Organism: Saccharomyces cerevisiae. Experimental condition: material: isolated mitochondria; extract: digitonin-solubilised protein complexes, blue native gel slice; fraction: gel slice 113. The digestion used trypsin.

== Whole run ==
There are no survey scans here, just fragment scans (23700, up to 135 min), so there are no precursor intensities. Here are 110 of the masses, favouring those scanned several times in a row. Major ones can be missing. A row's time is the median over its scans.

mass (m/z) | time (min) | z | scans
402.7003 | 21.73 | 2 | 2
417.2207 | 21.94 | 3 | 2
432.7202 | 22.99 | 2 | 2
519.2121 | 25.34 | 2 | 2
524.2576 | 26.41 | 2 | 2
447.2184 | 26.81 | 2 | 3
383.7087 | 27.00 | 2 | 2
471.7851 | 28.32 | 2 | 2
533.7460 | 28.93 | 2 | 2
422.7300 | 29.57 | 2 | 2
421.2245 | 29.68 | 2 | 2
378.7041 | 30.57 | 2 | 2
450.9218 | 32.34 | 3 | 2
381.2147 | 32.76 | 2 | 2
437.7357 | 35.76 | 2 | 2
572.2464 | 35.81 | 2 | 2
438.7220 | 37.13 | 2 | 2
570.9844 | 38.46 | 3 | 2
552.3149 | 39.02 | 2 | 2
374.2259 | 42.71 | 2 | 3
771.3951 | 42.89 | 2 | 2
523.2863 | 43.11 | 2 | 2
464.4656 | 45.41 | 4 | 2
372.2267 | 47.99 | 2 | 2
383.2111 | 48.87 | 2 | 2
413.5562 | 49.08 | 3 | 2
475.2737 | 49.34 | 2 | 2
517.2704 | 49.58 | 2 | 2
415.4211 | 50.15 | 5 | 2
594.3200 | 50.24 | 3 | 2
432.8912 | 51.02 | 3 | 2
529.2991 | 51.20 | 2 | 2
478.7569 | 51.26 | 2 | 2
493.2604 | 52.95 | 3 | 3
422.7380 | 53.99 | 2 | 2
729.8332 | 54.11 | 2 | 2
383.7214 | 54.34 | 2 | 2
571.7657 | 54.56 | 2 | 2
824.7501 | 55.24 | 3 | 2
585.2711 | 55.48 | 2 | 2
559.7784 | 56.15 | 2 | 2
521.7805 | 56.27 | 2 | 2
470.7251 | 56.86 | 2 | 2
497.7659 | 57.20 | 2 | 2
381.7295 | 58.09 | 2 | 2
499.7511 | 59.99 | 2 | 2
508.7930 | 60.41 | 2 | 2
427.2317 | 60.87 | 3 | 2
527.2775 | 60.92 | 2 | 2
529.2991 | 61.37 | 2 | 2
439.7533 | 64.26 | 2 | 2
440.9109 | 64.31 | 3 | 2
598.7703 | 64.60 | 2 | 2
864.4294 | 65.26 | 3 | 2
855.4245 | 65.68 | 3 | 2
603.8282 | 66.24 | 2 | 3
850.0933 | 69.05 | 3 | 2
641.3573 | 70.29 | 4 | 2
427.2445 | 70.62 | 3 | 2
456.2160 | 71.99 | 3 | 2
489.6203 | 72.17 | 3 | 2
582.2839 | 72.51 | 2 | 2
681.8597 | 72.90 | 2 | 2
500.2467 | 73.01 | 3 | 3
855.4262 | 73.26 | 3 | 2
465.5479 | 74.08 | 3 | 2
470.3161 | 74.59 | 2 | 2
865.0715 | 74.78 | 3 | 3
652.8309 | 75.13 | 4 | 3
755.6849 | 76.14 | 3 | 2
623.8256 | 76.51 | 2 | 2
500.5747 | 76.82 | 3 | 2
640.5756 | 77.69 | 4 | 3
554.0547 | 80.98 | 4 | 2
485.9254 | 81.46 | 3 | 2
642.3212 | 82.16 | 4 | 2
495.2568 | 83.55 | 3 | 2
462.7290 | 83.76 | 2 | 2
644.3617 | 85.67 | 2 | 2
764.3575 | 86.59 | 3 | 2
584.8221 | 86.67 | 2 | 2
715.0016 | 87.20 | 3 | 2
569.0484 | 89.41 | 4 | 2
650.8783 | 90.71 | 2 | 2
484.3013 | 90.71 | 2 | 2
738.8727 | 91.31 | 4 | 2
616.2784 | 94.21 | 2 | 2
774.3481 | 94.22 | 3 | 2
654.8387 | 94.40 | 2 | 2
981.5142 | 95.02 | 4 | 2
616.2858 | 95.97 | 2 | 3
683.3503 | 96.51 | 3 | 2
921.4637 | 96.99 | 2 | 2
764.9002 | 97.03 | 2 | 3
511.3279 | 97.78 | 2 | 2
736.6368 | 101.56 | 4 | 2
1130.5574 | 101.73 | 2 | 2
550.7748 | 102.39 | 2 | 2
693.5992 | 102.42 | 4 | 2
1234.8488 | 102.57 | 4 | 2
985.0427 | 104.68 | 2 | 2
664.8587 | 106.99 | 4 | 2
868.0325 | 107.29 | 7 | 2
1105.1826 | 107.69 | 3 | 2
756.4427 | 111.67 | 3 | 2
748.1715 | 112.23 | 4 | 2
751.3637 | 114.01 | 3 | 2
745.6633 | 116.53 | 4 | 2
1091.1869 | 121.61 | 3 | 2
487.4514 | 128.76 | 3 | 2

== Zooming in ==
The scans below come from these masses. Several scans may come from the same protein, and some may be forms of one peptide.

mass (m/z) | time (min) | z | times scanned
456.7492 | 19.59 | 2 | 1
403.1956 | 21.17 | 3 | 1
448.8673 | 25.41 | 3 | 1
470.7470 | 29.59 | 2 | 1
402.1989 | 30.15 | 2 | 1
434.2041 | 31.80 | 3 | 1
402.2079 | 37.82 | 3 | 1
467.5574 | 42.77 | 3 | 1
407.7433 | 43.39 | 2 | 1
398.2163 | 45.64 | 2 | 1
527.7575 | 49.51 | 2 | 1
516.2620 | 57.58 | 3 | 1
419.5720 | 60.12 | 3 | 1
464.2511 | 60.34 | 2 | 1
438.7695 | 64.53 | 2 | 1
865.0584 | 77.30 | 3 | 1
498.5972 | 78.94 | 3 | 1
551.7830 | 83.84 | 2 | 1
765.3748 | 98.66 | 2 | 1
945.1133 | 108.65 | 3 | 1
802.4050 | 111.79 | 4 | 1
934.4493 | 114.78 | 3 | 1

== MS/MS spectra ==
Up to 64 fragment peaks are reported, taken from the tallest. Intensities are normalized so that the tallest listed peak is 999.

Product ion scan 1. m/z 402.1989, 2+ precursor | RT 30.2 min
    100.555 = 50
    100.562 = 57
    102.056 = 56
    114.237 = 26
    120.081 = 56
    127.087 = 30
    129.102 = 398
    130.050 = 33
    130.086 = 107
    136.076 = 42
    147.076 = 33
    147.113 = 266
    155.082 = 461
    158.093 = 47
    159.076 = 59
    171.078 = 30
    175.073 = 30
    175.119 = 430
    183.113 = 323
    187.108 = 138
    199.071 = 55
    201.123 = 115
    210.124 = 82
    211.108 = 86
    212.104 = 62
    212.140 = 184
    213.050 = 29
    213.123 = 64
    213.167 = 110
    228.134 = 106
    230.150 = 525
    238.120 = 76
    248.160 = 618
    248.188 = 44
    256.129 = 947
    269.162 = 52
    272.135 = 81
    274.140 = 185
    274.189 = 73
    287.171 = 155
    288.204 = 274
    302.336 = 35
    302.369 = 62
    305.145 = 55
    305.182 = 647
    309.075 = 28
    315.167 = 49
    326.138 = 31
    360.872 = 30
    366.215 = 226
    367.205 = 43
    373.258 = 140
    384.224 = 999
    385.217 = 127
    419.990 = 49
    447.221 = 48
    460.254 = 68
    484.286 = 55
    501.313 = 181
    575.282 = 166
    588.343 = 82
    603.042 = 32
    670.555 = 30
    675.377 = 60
Ion assignments: 175.119 y(1), 288.204 y(2), 460.254 y(4), 575.282 y(5), 158.093 y(1)-NH3, 385.217 y(3)-H2O, 211.108 b(2)-H2O, 326.138 b(3)-H2O, 102.056 a(1), 201.123 a(2)
Match: EVDGDLR
Match confidence: uncertain

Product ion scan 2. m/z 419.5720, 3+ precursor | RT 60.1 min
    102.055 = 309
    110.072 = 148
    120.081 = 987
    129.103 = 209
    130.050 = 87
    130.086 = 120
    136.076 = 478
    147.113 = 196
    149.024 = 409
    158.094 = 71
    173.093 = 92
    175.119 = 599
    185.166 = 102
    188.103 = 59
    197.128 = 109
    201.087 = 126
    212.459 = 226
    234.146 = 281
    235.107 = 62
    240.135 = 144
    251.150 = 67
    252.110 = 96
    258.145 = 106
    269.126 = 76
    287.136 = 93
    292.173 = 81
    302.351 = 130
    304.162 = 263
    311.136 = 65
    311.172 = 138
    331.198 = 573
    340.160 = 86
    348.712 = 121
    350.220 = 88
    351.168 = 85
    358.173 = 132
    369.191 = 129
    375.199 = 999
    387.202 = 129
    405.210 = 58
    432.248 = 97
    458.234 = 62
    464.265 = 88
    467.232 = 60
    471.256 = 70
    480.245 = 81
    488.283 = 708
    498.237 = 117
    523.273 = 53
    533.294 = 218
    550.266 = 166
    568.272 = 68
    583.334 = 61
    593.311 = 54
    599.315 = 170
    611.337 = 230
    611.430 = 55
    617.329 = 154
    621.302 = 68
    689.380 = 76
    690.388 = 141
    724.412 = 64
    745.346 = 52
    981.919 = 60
Ion assignments: 147.113 y(1), 234.146 y(2), 331.198 y(3), 432.248 y(4), 533.294 y(5), 350.220 b(3), 464.265 b(4), 611.337 b(5), 724.412 b(6), 129.103 y(1)-H2O, 130.086 y(1)-NH3, 258.145 y(5)-H2O^2+, 185.166 a(2), 583.334 a(5), 110.072 immonium H, 120.081 immonium F
Match: VLHNFLTTPSK
Match confidence: secure

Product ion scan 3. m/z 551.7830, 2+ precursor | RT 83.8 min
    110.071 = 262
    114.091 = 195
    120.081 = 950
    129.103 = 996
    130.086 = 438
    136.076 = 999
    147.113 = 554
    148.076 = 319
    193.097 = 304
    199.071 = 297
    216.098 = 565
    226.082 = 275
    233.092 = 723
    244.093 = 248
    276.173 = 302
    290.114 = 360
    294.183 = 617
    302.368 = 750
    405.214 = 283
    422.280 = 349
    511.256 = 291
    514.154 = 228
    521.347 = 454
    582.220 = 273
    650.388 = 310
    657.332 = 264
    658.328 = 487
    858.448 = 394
Ion assignments: 147.113 y(1), 422.280 y(3), 521.347 y(4), 650.388 y(5), 233.092 b(2), 290.114 b(3), 582.220 b(5), 129.103 y(1)-H2O, 130.086 y(1)-NH3, 148.076 a(1), 276.173 int FK, 120.081 immonium F, 136.076 immonium Y
Match: (fo)-FGGYEVFKK
Match confidence: favoured
Other candidates: (fo)-FGGYEVKFK [outside chance]
The peaks leave doubt about the order of one residue pair.

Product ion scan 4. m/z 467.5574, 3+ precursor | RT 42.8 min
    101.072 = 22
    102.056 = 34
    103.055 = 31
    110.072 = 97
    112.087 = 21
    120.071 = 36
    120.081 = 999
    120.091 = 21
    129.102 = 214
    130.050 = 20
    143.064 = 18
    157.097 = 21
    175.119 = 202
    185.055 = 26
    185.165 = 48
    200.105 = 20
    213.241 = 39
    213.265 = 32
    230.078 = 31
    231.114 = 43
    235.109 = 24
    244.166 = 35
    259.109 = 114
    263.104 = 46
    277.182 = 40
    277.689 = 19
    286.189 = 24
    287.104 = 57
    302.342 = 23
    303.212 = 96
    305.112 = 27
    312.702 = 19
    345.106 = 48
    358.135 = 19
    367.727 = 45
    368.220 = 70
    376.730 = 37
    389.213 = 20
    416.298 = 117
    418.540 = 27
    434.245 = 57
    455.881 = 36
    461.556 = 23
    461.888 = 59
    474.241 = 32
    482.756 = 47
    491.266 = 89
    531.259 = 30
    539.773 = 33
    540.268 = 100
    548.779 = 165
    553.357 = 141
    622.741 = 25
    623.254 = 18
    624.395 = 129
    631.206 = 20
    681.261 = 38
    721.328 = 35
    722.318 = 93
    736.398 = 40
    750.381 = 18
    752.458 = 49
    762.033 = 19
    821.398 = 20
Ion assignments: no assignments
Match: unassigned

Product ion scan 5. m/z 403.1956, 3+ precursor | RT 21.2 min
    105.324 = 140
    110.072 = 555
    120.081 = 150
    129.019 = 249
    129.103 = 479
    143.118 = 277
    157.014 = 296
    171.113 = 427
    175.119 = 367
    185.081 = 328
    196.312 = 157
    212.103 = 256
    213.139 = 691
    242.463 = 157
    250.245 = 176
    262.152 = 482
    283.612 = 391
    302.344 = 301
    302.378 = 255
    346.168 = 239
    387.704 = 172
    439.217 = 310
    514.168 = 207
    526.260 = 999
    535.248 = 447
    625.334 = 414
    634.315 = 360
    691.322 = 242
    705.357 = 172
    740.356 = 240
Ion assignments: 175.119 y(1), 526.260 y(4), 625.334 y(5), 740.356 y(6), 439.217 y(7)^2+, 283.612 b(5)-NH3^2+, 110.072 immonium H
Match: KSDHDVSYTR
Match confidence: secure

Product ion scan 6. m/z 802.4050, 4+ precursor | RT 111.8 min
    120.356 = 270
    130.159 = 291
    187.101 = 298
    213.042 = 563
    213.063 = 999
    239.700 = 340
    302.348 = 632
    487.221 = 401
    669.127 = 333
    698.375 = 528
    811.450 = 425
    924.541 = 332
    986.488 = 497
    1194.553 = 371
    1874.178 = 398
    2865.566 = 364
Ion assignments: 1194.553 y(10), 698.375 b(7), 811.450 b(8), 924.541 b(9)
Match: LAADDIVIIIAC(cam)GGSSNTIKDLEEALDSM(ox)R
Match confidence: uncertain

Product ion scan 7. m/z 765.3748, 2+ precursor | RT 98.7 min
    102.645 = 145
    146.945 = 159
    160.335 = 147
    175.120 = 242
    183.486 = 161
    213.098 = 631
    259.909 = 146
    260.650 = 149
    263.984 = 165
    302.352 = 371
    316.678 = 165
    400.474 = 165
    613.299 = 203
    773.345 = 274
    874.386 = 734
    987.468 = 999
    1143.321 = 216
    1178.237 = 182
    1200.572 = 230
Ion assignments: 175.120 y(1), 613.299 y(4), 773.345 y(5), 874.386 y(6), 987.468 y(7), 1200.572 y(9)
Match: ESLNVLTC(cam)YFQR
Match confidence: secure

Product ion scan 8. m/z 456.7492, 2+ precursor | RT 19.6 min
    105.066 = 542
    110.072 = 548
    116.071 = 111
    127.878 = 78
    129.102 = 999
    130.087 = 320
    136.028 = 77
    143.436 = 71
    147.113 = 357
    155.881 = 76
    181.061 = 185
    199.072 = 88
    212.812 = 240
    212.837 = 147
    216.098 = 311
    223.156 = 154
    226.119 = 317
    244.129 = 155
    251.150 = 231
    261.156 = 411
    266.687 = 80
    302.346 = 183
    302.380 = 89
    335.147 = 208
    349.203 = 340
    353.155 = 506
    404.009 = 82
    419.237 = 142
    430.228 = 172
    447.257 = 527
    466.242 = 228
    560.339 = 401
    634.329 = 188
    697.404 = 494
Ion assignments: 147.113 y(1), 261.156 y(2), 447.257 y(4), 560.339 y(5), 697.404 y(6), 349.203 y(6)^2+, 216.098 b(2), 353.155 b(3), 466.242 b(4), 129.102 y(1)-H2O, 130.087 y(1)-NH3, 244.129 y(2)-NH3, 430.228 y(4)-NH3, 199.072 b(2)-NH3, 335.147 b(3)-H2O, 634.329 b(6)-H2O, 223.156 int HI-CO, 251.150 int HI, 110.072 immonium H
Match: SQHISVNK
Match confidence: secure

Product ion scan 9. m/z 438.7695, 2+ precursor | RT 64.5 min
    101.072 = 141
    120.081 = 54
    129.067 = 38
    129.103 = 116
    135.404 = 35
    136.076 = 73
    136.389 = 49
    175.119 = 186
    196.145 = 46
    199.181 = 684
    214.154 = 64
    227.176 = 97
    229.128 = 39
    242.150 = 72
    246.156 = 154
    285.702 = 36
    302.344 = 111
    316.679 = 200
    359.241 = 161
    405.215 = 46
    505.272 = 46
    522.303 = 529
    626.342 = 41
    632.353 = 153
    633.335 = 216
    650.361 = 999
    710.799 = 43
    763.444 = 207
Ion assignments: 175.119 y(1), 246.156 y(2), 359.241 y(3), 522.303 y(4), 650.361 y(5), 763.444 y(6), 227.176 b(2), 229.128 y(2)-NH3, 505.272 y(4)-NH3, 633.335 y(5)-NH3, 199.181 a(2), 214.154 int LQ-CO, 242.150 int LQ, 405.215 int LQY, 101.072 immonium Q, 136.076 immonium Y
Match: LLQYLAR
Match confidence: secure

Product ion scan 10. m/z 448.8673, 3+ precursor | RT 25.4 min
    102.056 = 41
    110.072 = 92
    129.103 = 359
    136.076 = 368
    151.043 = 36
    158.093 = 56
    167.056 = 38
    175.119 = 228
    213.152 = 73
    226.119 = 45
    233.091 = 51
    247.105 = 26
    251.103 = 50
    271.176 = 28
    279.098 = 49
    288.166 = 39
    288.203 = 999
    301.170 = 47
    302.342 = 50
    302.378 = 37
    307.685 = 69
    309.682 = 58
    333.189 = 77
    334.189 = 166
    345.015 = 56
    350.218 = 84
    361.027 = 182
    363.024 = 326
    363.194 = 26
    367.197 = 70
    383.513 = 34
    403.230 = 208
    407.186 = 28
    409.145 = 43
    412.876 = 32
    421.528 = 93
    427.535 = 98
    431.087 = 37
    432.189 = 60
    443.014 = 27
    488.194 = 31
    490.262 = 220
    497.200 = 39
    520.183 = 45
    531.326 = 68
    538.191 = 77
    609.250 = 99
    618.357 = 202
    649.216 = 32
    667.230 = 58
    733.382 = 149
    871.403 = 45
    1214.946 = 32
Ion assignments: 175.119 y(1), 288.203 y(2), 403.230 y(3), 531.326 y(4), 409.145 b(3), 538.191 b(4), 667.230 b(5), 158.093 y(1)-NH3, 271.176 y(2)-NH3, 520.183 b(4)-H2O, 649.216 b(5)-H2O, 427.535 precursor-CH4SO^3+, 102.056 immonium E, 110.072 immonium H
Match: (fo)-NHEEEM(ox)KDLR
Match confidence: probable

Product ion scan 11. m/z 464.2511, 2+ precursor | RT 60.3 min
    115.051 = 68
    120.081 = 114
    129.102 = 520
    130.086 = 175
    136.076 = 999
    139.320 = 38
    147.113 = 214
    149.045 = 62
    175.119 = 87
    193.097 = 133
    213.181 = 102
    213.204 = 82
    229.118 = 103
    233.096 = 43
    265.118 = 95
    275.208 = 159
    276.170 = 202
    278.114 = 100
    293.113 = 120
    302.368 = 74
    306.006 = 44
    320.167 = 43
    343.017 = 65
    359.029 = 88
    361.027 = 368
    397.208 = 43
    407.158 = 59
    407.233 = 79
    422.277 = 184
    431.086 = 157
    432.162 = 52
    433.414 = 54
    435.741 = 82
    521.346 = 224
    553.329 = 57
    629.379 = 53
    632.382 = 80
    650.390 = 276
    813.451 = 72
Ion assignments: 147.113 y(1), 275.208 y(2), 422.277 y(3), 521.346 y(4), 650.390 y(5), 813.451 y(6), 407.233 y(6)^2+, 435.741 y(7)^2+, 115.051 b(2), 278.114 b(3), 407.158 b(4), 129.102 y(1)-H2O, 130.086 y(1)-NH3, 632.382 y(5)-H2O, 229.118 int EV, 265.118 int YE-CO, 276.170 int FK, 293.113 int YE, 120.081 immonium F, 136.076 immonium Y
Match: GGYEVFKK
Match confidence: secure

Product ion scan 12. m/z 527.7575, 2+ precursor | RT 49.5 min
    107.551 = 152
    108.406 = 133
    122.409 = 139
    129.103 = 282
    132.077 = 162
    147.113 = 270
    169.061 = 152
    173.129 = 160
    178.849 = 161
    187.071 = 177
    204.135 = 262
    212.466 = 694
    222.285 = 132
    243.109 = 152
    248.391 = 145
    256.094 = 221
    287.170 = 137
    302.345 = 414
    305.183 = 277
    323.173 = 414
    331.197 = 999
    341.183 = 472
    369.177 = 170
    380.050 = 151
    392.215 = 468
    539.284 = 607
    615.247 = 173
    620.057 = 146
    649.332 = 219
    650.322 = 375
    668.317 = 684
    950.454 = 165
Ion assignments: 147.113 y(1), 204.135 y(2), 305.183 y(3), 392.215 y(4), 539.284 y(5), 187.071 b(2), 129.103 y(1)-H2O, 287.170 y(3)-H2O, 650.322 y(6)-H2O, 169.061 b(2)-H2O, 256.094 b(3)-H2O, 369.177 b(4)-H2O
Match: EGSIEFSTGK
Match confidence: secure

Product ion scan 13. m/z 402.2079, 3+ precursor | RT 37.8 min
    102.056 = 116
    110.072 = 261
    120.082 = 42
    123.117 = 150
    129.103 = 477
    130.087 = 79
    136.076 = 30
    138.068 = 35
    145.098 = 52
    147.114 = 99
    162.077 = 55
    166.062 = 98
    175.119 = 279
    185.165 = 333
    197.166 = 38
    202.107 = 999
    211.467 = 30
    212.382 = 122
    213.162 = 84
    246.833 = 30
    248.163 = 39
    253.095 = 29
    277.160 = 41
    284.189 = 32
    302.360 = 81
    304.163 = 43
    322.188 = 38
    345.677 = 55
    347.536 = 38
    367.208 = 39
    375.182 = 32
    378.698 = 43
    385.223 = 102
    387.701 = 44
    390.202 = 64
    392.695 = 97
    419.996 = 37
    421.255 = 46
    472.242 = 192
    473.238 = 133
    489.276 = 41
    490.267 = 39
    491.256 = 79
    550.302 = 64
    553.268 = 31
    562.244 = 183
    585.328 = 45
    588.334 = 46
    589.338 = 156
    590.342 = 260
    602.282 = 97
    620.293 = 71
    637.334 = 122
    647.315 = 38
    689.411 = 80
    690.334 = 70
Ion assignments: 147.114 y(1), 248.163 y(2), 491.256 y(4), 620.293 y(5), 472.242 b(4), 585.328 b(5), 129.103 y(1)-H2O, 130.087 y(1)-NH3, 473.238 y(4)-H2O, 602.282 y(5)-H2O, 102.056 immonium E
Match: KLDDLEENTK
Match confidence: probable

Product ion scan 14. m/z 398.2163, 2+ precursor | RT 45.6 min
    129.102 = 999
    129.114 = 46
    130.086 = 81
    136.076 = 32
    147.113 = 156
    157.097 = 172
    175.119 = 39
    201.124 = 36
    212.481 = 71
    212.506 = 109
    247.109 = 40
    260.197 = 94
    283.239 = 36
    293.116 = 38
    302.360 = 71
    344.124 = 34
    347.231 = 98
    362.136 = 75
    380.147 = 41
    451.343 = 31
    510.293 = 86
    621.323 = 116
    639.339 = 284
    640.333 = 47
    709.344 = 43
Ion assignments: 147.113 y(1), 260.197 y(2), 347.231 y(3), 510.293 y(4), 639.339 y(5), 157.097 b(2), 130.086 y(1)-NH3, 621.323 y(5)-H2O, 129.102 a(2), 201.124 int SL, 293.116 int EY, 362.136 int EYS-H2O, 380.147 int EYS, 136.076 immonium Y
Match: GVEYSLK
Match confidence: secure

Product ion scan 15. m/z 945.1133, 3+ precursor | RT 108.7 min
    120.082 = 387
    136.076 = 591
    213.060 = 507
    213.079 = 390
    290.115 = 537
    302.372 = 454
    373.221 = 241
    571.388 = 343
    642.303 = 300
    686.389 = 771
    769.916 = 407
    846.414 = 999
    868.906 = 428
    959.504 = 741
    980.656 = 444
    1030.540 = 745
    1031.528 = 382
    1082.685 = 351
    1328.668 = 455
Ion assignments: 686.389 y(6), 846.414 y(7), 959.504 y(8), 1030.540 y(9), 290.115 int AAM(ox), 120.082 immonium F, 136.076 immonium Y
Match: NSVYM(ox)GSAAM(ox)AEFLADIALC(cam)PLEATR
Match confidence: uncertain

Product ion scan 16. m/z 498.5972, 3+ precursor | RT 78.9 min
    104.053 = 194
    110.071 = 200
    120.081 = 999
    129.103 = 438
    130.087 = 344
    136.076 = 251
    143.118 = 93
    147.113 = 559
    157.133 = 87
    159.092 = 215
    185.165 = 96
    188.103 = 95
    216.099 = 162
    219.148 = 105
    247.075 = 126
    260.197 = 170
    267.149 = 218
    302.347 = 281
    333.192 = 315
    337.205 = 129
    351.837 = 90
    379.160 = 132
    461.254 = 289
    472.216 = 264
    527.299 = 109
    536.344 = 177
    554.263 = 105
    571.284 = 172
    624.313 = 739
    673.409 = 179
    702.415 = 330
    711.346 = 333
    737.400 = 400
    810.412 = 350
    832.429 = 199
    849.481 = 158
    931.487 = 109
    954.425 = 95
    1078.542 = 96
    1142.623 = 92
Ion assignments: 147.113 y(1), 333.192 y(2), 624.313 y(5), 711.346 y(6), 810.412 y(7), 216.099 b(2), 472.216 b(5), 571.284 b(6), 129.103 y(1)-H2O, 130.087 y(1)-NH3, 554.263 b(6)-NH3, 188.103 a(2), 379.160 int SGAY, 136.076 immonium Y, 159.092 immonium W
Match: NTGAQVIVSGAYWK
Match confidence: secure

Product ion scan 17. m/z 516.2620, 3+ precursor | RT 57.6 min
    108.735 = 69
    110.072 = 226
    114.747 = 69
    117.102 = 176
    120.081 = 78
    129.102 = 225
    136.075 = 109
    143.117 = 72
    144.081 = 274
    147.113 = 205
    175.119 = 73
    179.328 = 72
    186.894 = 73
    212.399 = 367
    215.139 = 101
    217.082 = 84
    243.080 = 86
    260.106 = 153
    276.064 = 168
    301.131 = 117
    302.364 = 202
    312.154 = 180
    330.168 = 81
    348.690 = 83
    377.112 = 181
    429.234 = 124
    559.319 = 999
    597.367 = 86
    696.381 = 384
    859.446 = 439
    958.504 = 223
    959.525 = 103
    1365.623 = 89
Ion assignments: 175.119 y(1), 559.319 y(5), 696.381 y(6), 348.690 y(6)^2+, 859.446 y(7), 958.504 y(8), 260.106 b(2), 215.139 int TL, 217.082 int DT, 276.064 int C(cam)D, 301.131 int YH, 312.154 int DTL-H2O, 330.168 int DTL, 377.112 int C(cam)DT, 429.234 int DTLV, 110.072 immonium H, 136.075 immonium Y
Match: VC(cam)DTLVYHPSVTR
Match confidence: secure

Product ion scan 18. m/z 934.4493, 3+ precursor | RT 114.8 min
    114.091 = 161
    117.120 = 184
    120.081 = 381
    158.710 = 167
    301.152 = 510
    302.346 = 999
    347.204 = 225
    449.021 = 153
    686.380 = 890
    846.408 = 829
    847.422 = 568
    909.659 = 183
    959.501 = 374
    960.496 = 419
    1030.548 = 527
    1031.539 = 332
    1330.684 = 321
Ion assignments: 347.204 y(3), 686.380 y(6), 846.408 y(7), 959.501 y(8), 1030.548 y(9), 301.152 b(3), 120.081 immonium F
Match: NSVYMGSAAMAEFLADIALC(cam)PLEATR
Match confidence: uncertain

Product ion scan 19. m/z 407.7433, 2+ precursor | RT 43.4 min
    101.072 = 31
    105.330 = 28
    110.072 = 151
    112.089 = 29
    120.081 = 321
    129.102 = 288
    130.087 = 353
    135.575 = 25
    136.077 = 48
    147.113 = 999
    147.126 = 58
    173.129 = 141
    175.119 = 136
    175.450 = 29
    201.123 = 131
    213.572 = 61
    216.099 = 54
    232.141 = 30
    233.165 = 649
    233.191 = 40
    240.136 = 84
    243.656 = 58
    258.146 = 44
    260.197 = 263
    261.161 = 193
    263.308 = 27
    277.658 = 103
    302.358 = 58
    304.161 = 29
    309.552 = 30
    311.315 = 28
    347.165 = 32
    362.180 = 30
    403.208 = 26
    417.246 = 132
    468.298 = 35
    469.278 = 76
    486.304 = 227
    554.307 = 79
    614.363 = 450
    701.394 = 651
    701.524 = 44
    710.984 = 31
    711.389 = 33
Ion assignments: 175.119 y(1), 486.304 y(4), 243.656 y(4)^2+, 614.363 y(6), 701.394 y(7), 201.123 b(2), 258.146 b(3), 468.298 y(4)-H2O, 469.278 y(4)-NH3, 240.136 b(3)-H2O, 173.129 a(2), 216.099 int SGA
Match: ISGAPTLR
Match confidence: favoured

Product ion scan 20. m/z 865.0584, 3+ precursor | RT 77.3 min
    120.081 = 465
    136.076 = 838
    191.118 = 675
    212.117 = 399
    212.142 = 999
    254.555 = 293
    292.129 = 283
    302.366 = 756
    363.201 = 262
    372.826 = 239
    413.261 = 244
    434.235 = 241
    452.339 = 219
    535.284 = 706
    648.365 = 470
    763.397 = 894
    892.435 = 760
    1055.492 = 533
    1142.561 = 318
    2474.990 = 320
Ion assignments: 363.201 y(3), 434.235 y(4), 535.284 y(5), 648.365 y(6), 763.397 y(7), 892.435 y(8), 1055.492 y(9), 191.118 a(2), 292.129 int YQ, 120.081 immonium F, 136.076 immonium Y
Match: AFYQSTHWSTQNSYEDITATSR
Match confidence: probable

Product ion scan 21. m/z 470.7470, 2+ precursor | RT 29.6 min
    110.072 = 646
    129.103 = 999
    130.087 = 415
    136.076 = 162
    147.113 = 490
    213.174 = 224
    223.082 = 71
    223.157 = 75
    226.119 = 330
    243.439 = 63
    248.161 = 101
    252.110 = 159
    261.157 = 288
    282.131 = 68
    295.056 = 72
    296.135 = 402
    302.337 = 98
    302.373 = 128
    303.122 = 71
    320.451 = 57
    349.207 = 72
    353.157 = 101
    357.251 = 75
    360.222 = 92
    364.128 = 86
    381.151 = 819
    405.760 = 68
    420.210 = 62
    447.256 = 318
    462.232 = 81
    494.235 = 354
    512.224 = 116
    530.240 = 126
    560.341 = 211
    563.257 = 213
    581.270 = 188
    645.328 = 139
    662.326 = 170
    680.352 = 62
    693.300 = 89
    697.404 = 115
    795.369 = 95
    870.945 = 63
Against scan 8, this peptide measures about 28.00 Da heavier. The peaks in common include that scan's y(1), y(2), y(4), y(5), y(6) and y(6)^2+. Moved by the same mass: scan 8's b(3) to 381.151, b(4) to 494.235.
Ion assignments: 147.113 y(1), 261.157 y(2), 360.222 y(3), 447.256 y(4), 560.341 y(5), 697.404 y(6), 349.207 y(6)^2+, 381.151 b(3), 494.235 b(4), 581.270 b(5), 129.103 y(1)-H2O, 130.087 y(1)-NH3, 364.128 b(3)-NH3, 563.257 b(5)-H2O, 282.131 b(5)-H2O^2+, 662.326 b(6)-H2O, 353.157 a(3), 462.232 precursor-NH3^2+, 110.072 immonium H
Match: (fo)-SQHISVNK
Match confidence: favoured
Other candidates: S(fo)QHISVNK [outside chance]
Too few site-determining ions to place the modification firmly.

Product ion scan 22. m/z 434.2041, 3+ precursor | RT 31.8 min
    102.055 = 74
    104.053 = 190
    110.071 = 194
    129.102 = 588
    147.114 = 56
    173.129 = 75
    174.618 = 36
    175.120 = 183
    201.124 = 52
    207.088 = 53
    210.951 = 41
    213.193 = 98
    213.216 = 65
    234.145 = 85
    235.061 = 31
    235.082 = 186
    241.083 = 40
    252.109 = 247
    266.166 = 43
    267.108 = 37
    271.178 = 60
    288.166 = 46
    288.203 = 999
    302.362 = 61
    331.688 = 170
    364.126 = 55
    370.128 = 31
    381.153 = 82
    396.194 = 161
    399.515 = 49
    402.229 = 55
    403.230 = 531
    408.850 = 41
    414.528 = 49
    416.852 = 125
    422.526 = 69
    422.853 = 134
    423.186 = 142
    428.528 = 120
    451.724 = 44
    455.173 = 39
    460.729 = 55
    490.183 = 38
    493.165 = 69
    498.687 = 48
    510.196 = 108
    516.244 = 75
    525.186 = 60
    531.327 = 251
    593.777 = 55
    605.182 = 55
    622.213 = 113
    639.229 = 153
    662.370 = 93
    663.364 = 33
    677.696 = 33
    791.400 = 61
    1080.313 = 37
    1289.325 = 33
Compared with scan 10, the neutral mass is about 43.99 Da lighter. Shared peaks include scan 10's y(1), y(2), y(3) and y(4).
Ion assignments: 175.120 y(1), 288.203 y(2), 403.230 y(3), 531.327 y(4), 266.166 y(4)^2+, 662.370 y(5), 331.688 y(5)^2+, 791.400 y(6), 460.729 y(7)^2+, 593.777 y(9)^2+, 252.109 b(2), 381.153 b(3), 510.196 b(4), 639.229 b(5), 271.178 y(2)-NH3, 451.724 y(7)-H2O^2+, 516.244 y(8)-H2O^2+, 235.082 b(2)-NH3, 364.126 b(3)-NH3, 493.165 b(4)-NH3, 622.213 b(5)-NH3, 498.687 b(8)-NH3^2+, 428.528 precursor-NH3^3+, 267.108 int HE, 102.055 immonium E, 104.053 immonium M, 110.071 immonium H
Match: NHEEEMKDLR
Match confidence: secure

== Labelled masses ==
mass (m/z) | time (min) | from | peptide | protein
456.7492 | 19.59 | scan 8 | SQHISVNK | CHA1
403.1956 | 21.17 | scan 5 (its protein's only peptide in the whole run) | KSDHDVSYTR | MTG2 (rests on one peptide)
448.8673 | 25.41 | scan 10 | (fo)-NHEEEM(ox)KDLR | KRT10 of Homo sapiens (or a close relative), a contaminant
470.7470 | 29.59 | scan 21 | (fo)-SQHISVNK (site uncertain) | CHA1
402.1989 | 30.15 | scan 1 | EVDGDLR (uncertain) | HMG1 (or a close relative), if the peptide is right
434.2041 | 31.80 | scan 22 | NHEEEMKDLR | KRT10 of Homo sapiens (or a close relative), a contaminant
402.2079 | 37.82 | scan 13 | KLDDLEENTK | VTC3
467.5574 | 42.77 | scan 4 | unknown | -
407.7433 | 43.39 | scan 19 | ISGAPTLR (uncertain) | VTC3, if the peptide is right
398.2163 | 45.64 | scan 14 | GVEYSLK | HMG1 (or a close relative)
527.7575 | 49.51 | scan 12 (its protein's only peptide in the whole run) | EGSIEFSTGK | SCO1 (rests on one peptide)
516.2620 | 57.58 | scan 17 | VC(cam)DTLVYHPSVTR | PEX11
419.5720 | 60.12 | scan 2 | VLHNFLTTPSK | MDM10
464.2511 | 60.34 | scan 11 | GGYEVFKK | MIR1
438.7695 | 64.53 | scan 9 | LLQYLAR | PEX11
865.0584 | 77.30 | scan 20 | AFYQSTHWSTQNSYEDITATSR | MDM10
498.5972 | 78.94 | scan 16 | NTGAQVIVSGAYWK | CHA1
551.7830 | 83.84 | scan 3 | (fo)-FGGYEVFKK (uncertain) | MIR1, if the peptide is right
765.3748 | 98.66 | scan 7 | ESLNVLTC(cam)YFQR | MDM10
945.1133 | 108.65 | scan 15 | NSVYM(ox)GSAAM(ox)AEFLADIALC(cam)PLEATR (uncertain) | MIR1, if the peptide is right
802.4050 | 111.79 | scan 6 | LAADDIVIIIAC(cam)GGSSNTIKDLEEALDSM(ox)R (uncertain) | CHA1, if the peptide is right
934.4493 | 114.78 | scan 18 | NSVYMGSAAMAEFLADIALC(cam)PLEATR (uncertain) | MIR1, if the peptide is right

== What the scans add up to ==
- Scans 2, 7 and 20: 3 peptides of Mitochondrial distribution and morphology protein 10 (MDM10, P18409). These scans cover residues 11-32, 177-188 and 210-220 of its 493 residues.
- Scans 8, 16 and 21: 2 peptides of Catabolic L-serine/threonine dehydratase (CHA1, P25379). These scans cover residues 103-116 and 165-172 of its 360 residues. Scan 6 may belong here too.
- Scans 9 and 17: 2 peptides of Peroxisomal membrane protein PMP27 (PEX11, Q12462). These scans cover residues 2-14 and 31-37 of its 236 residues.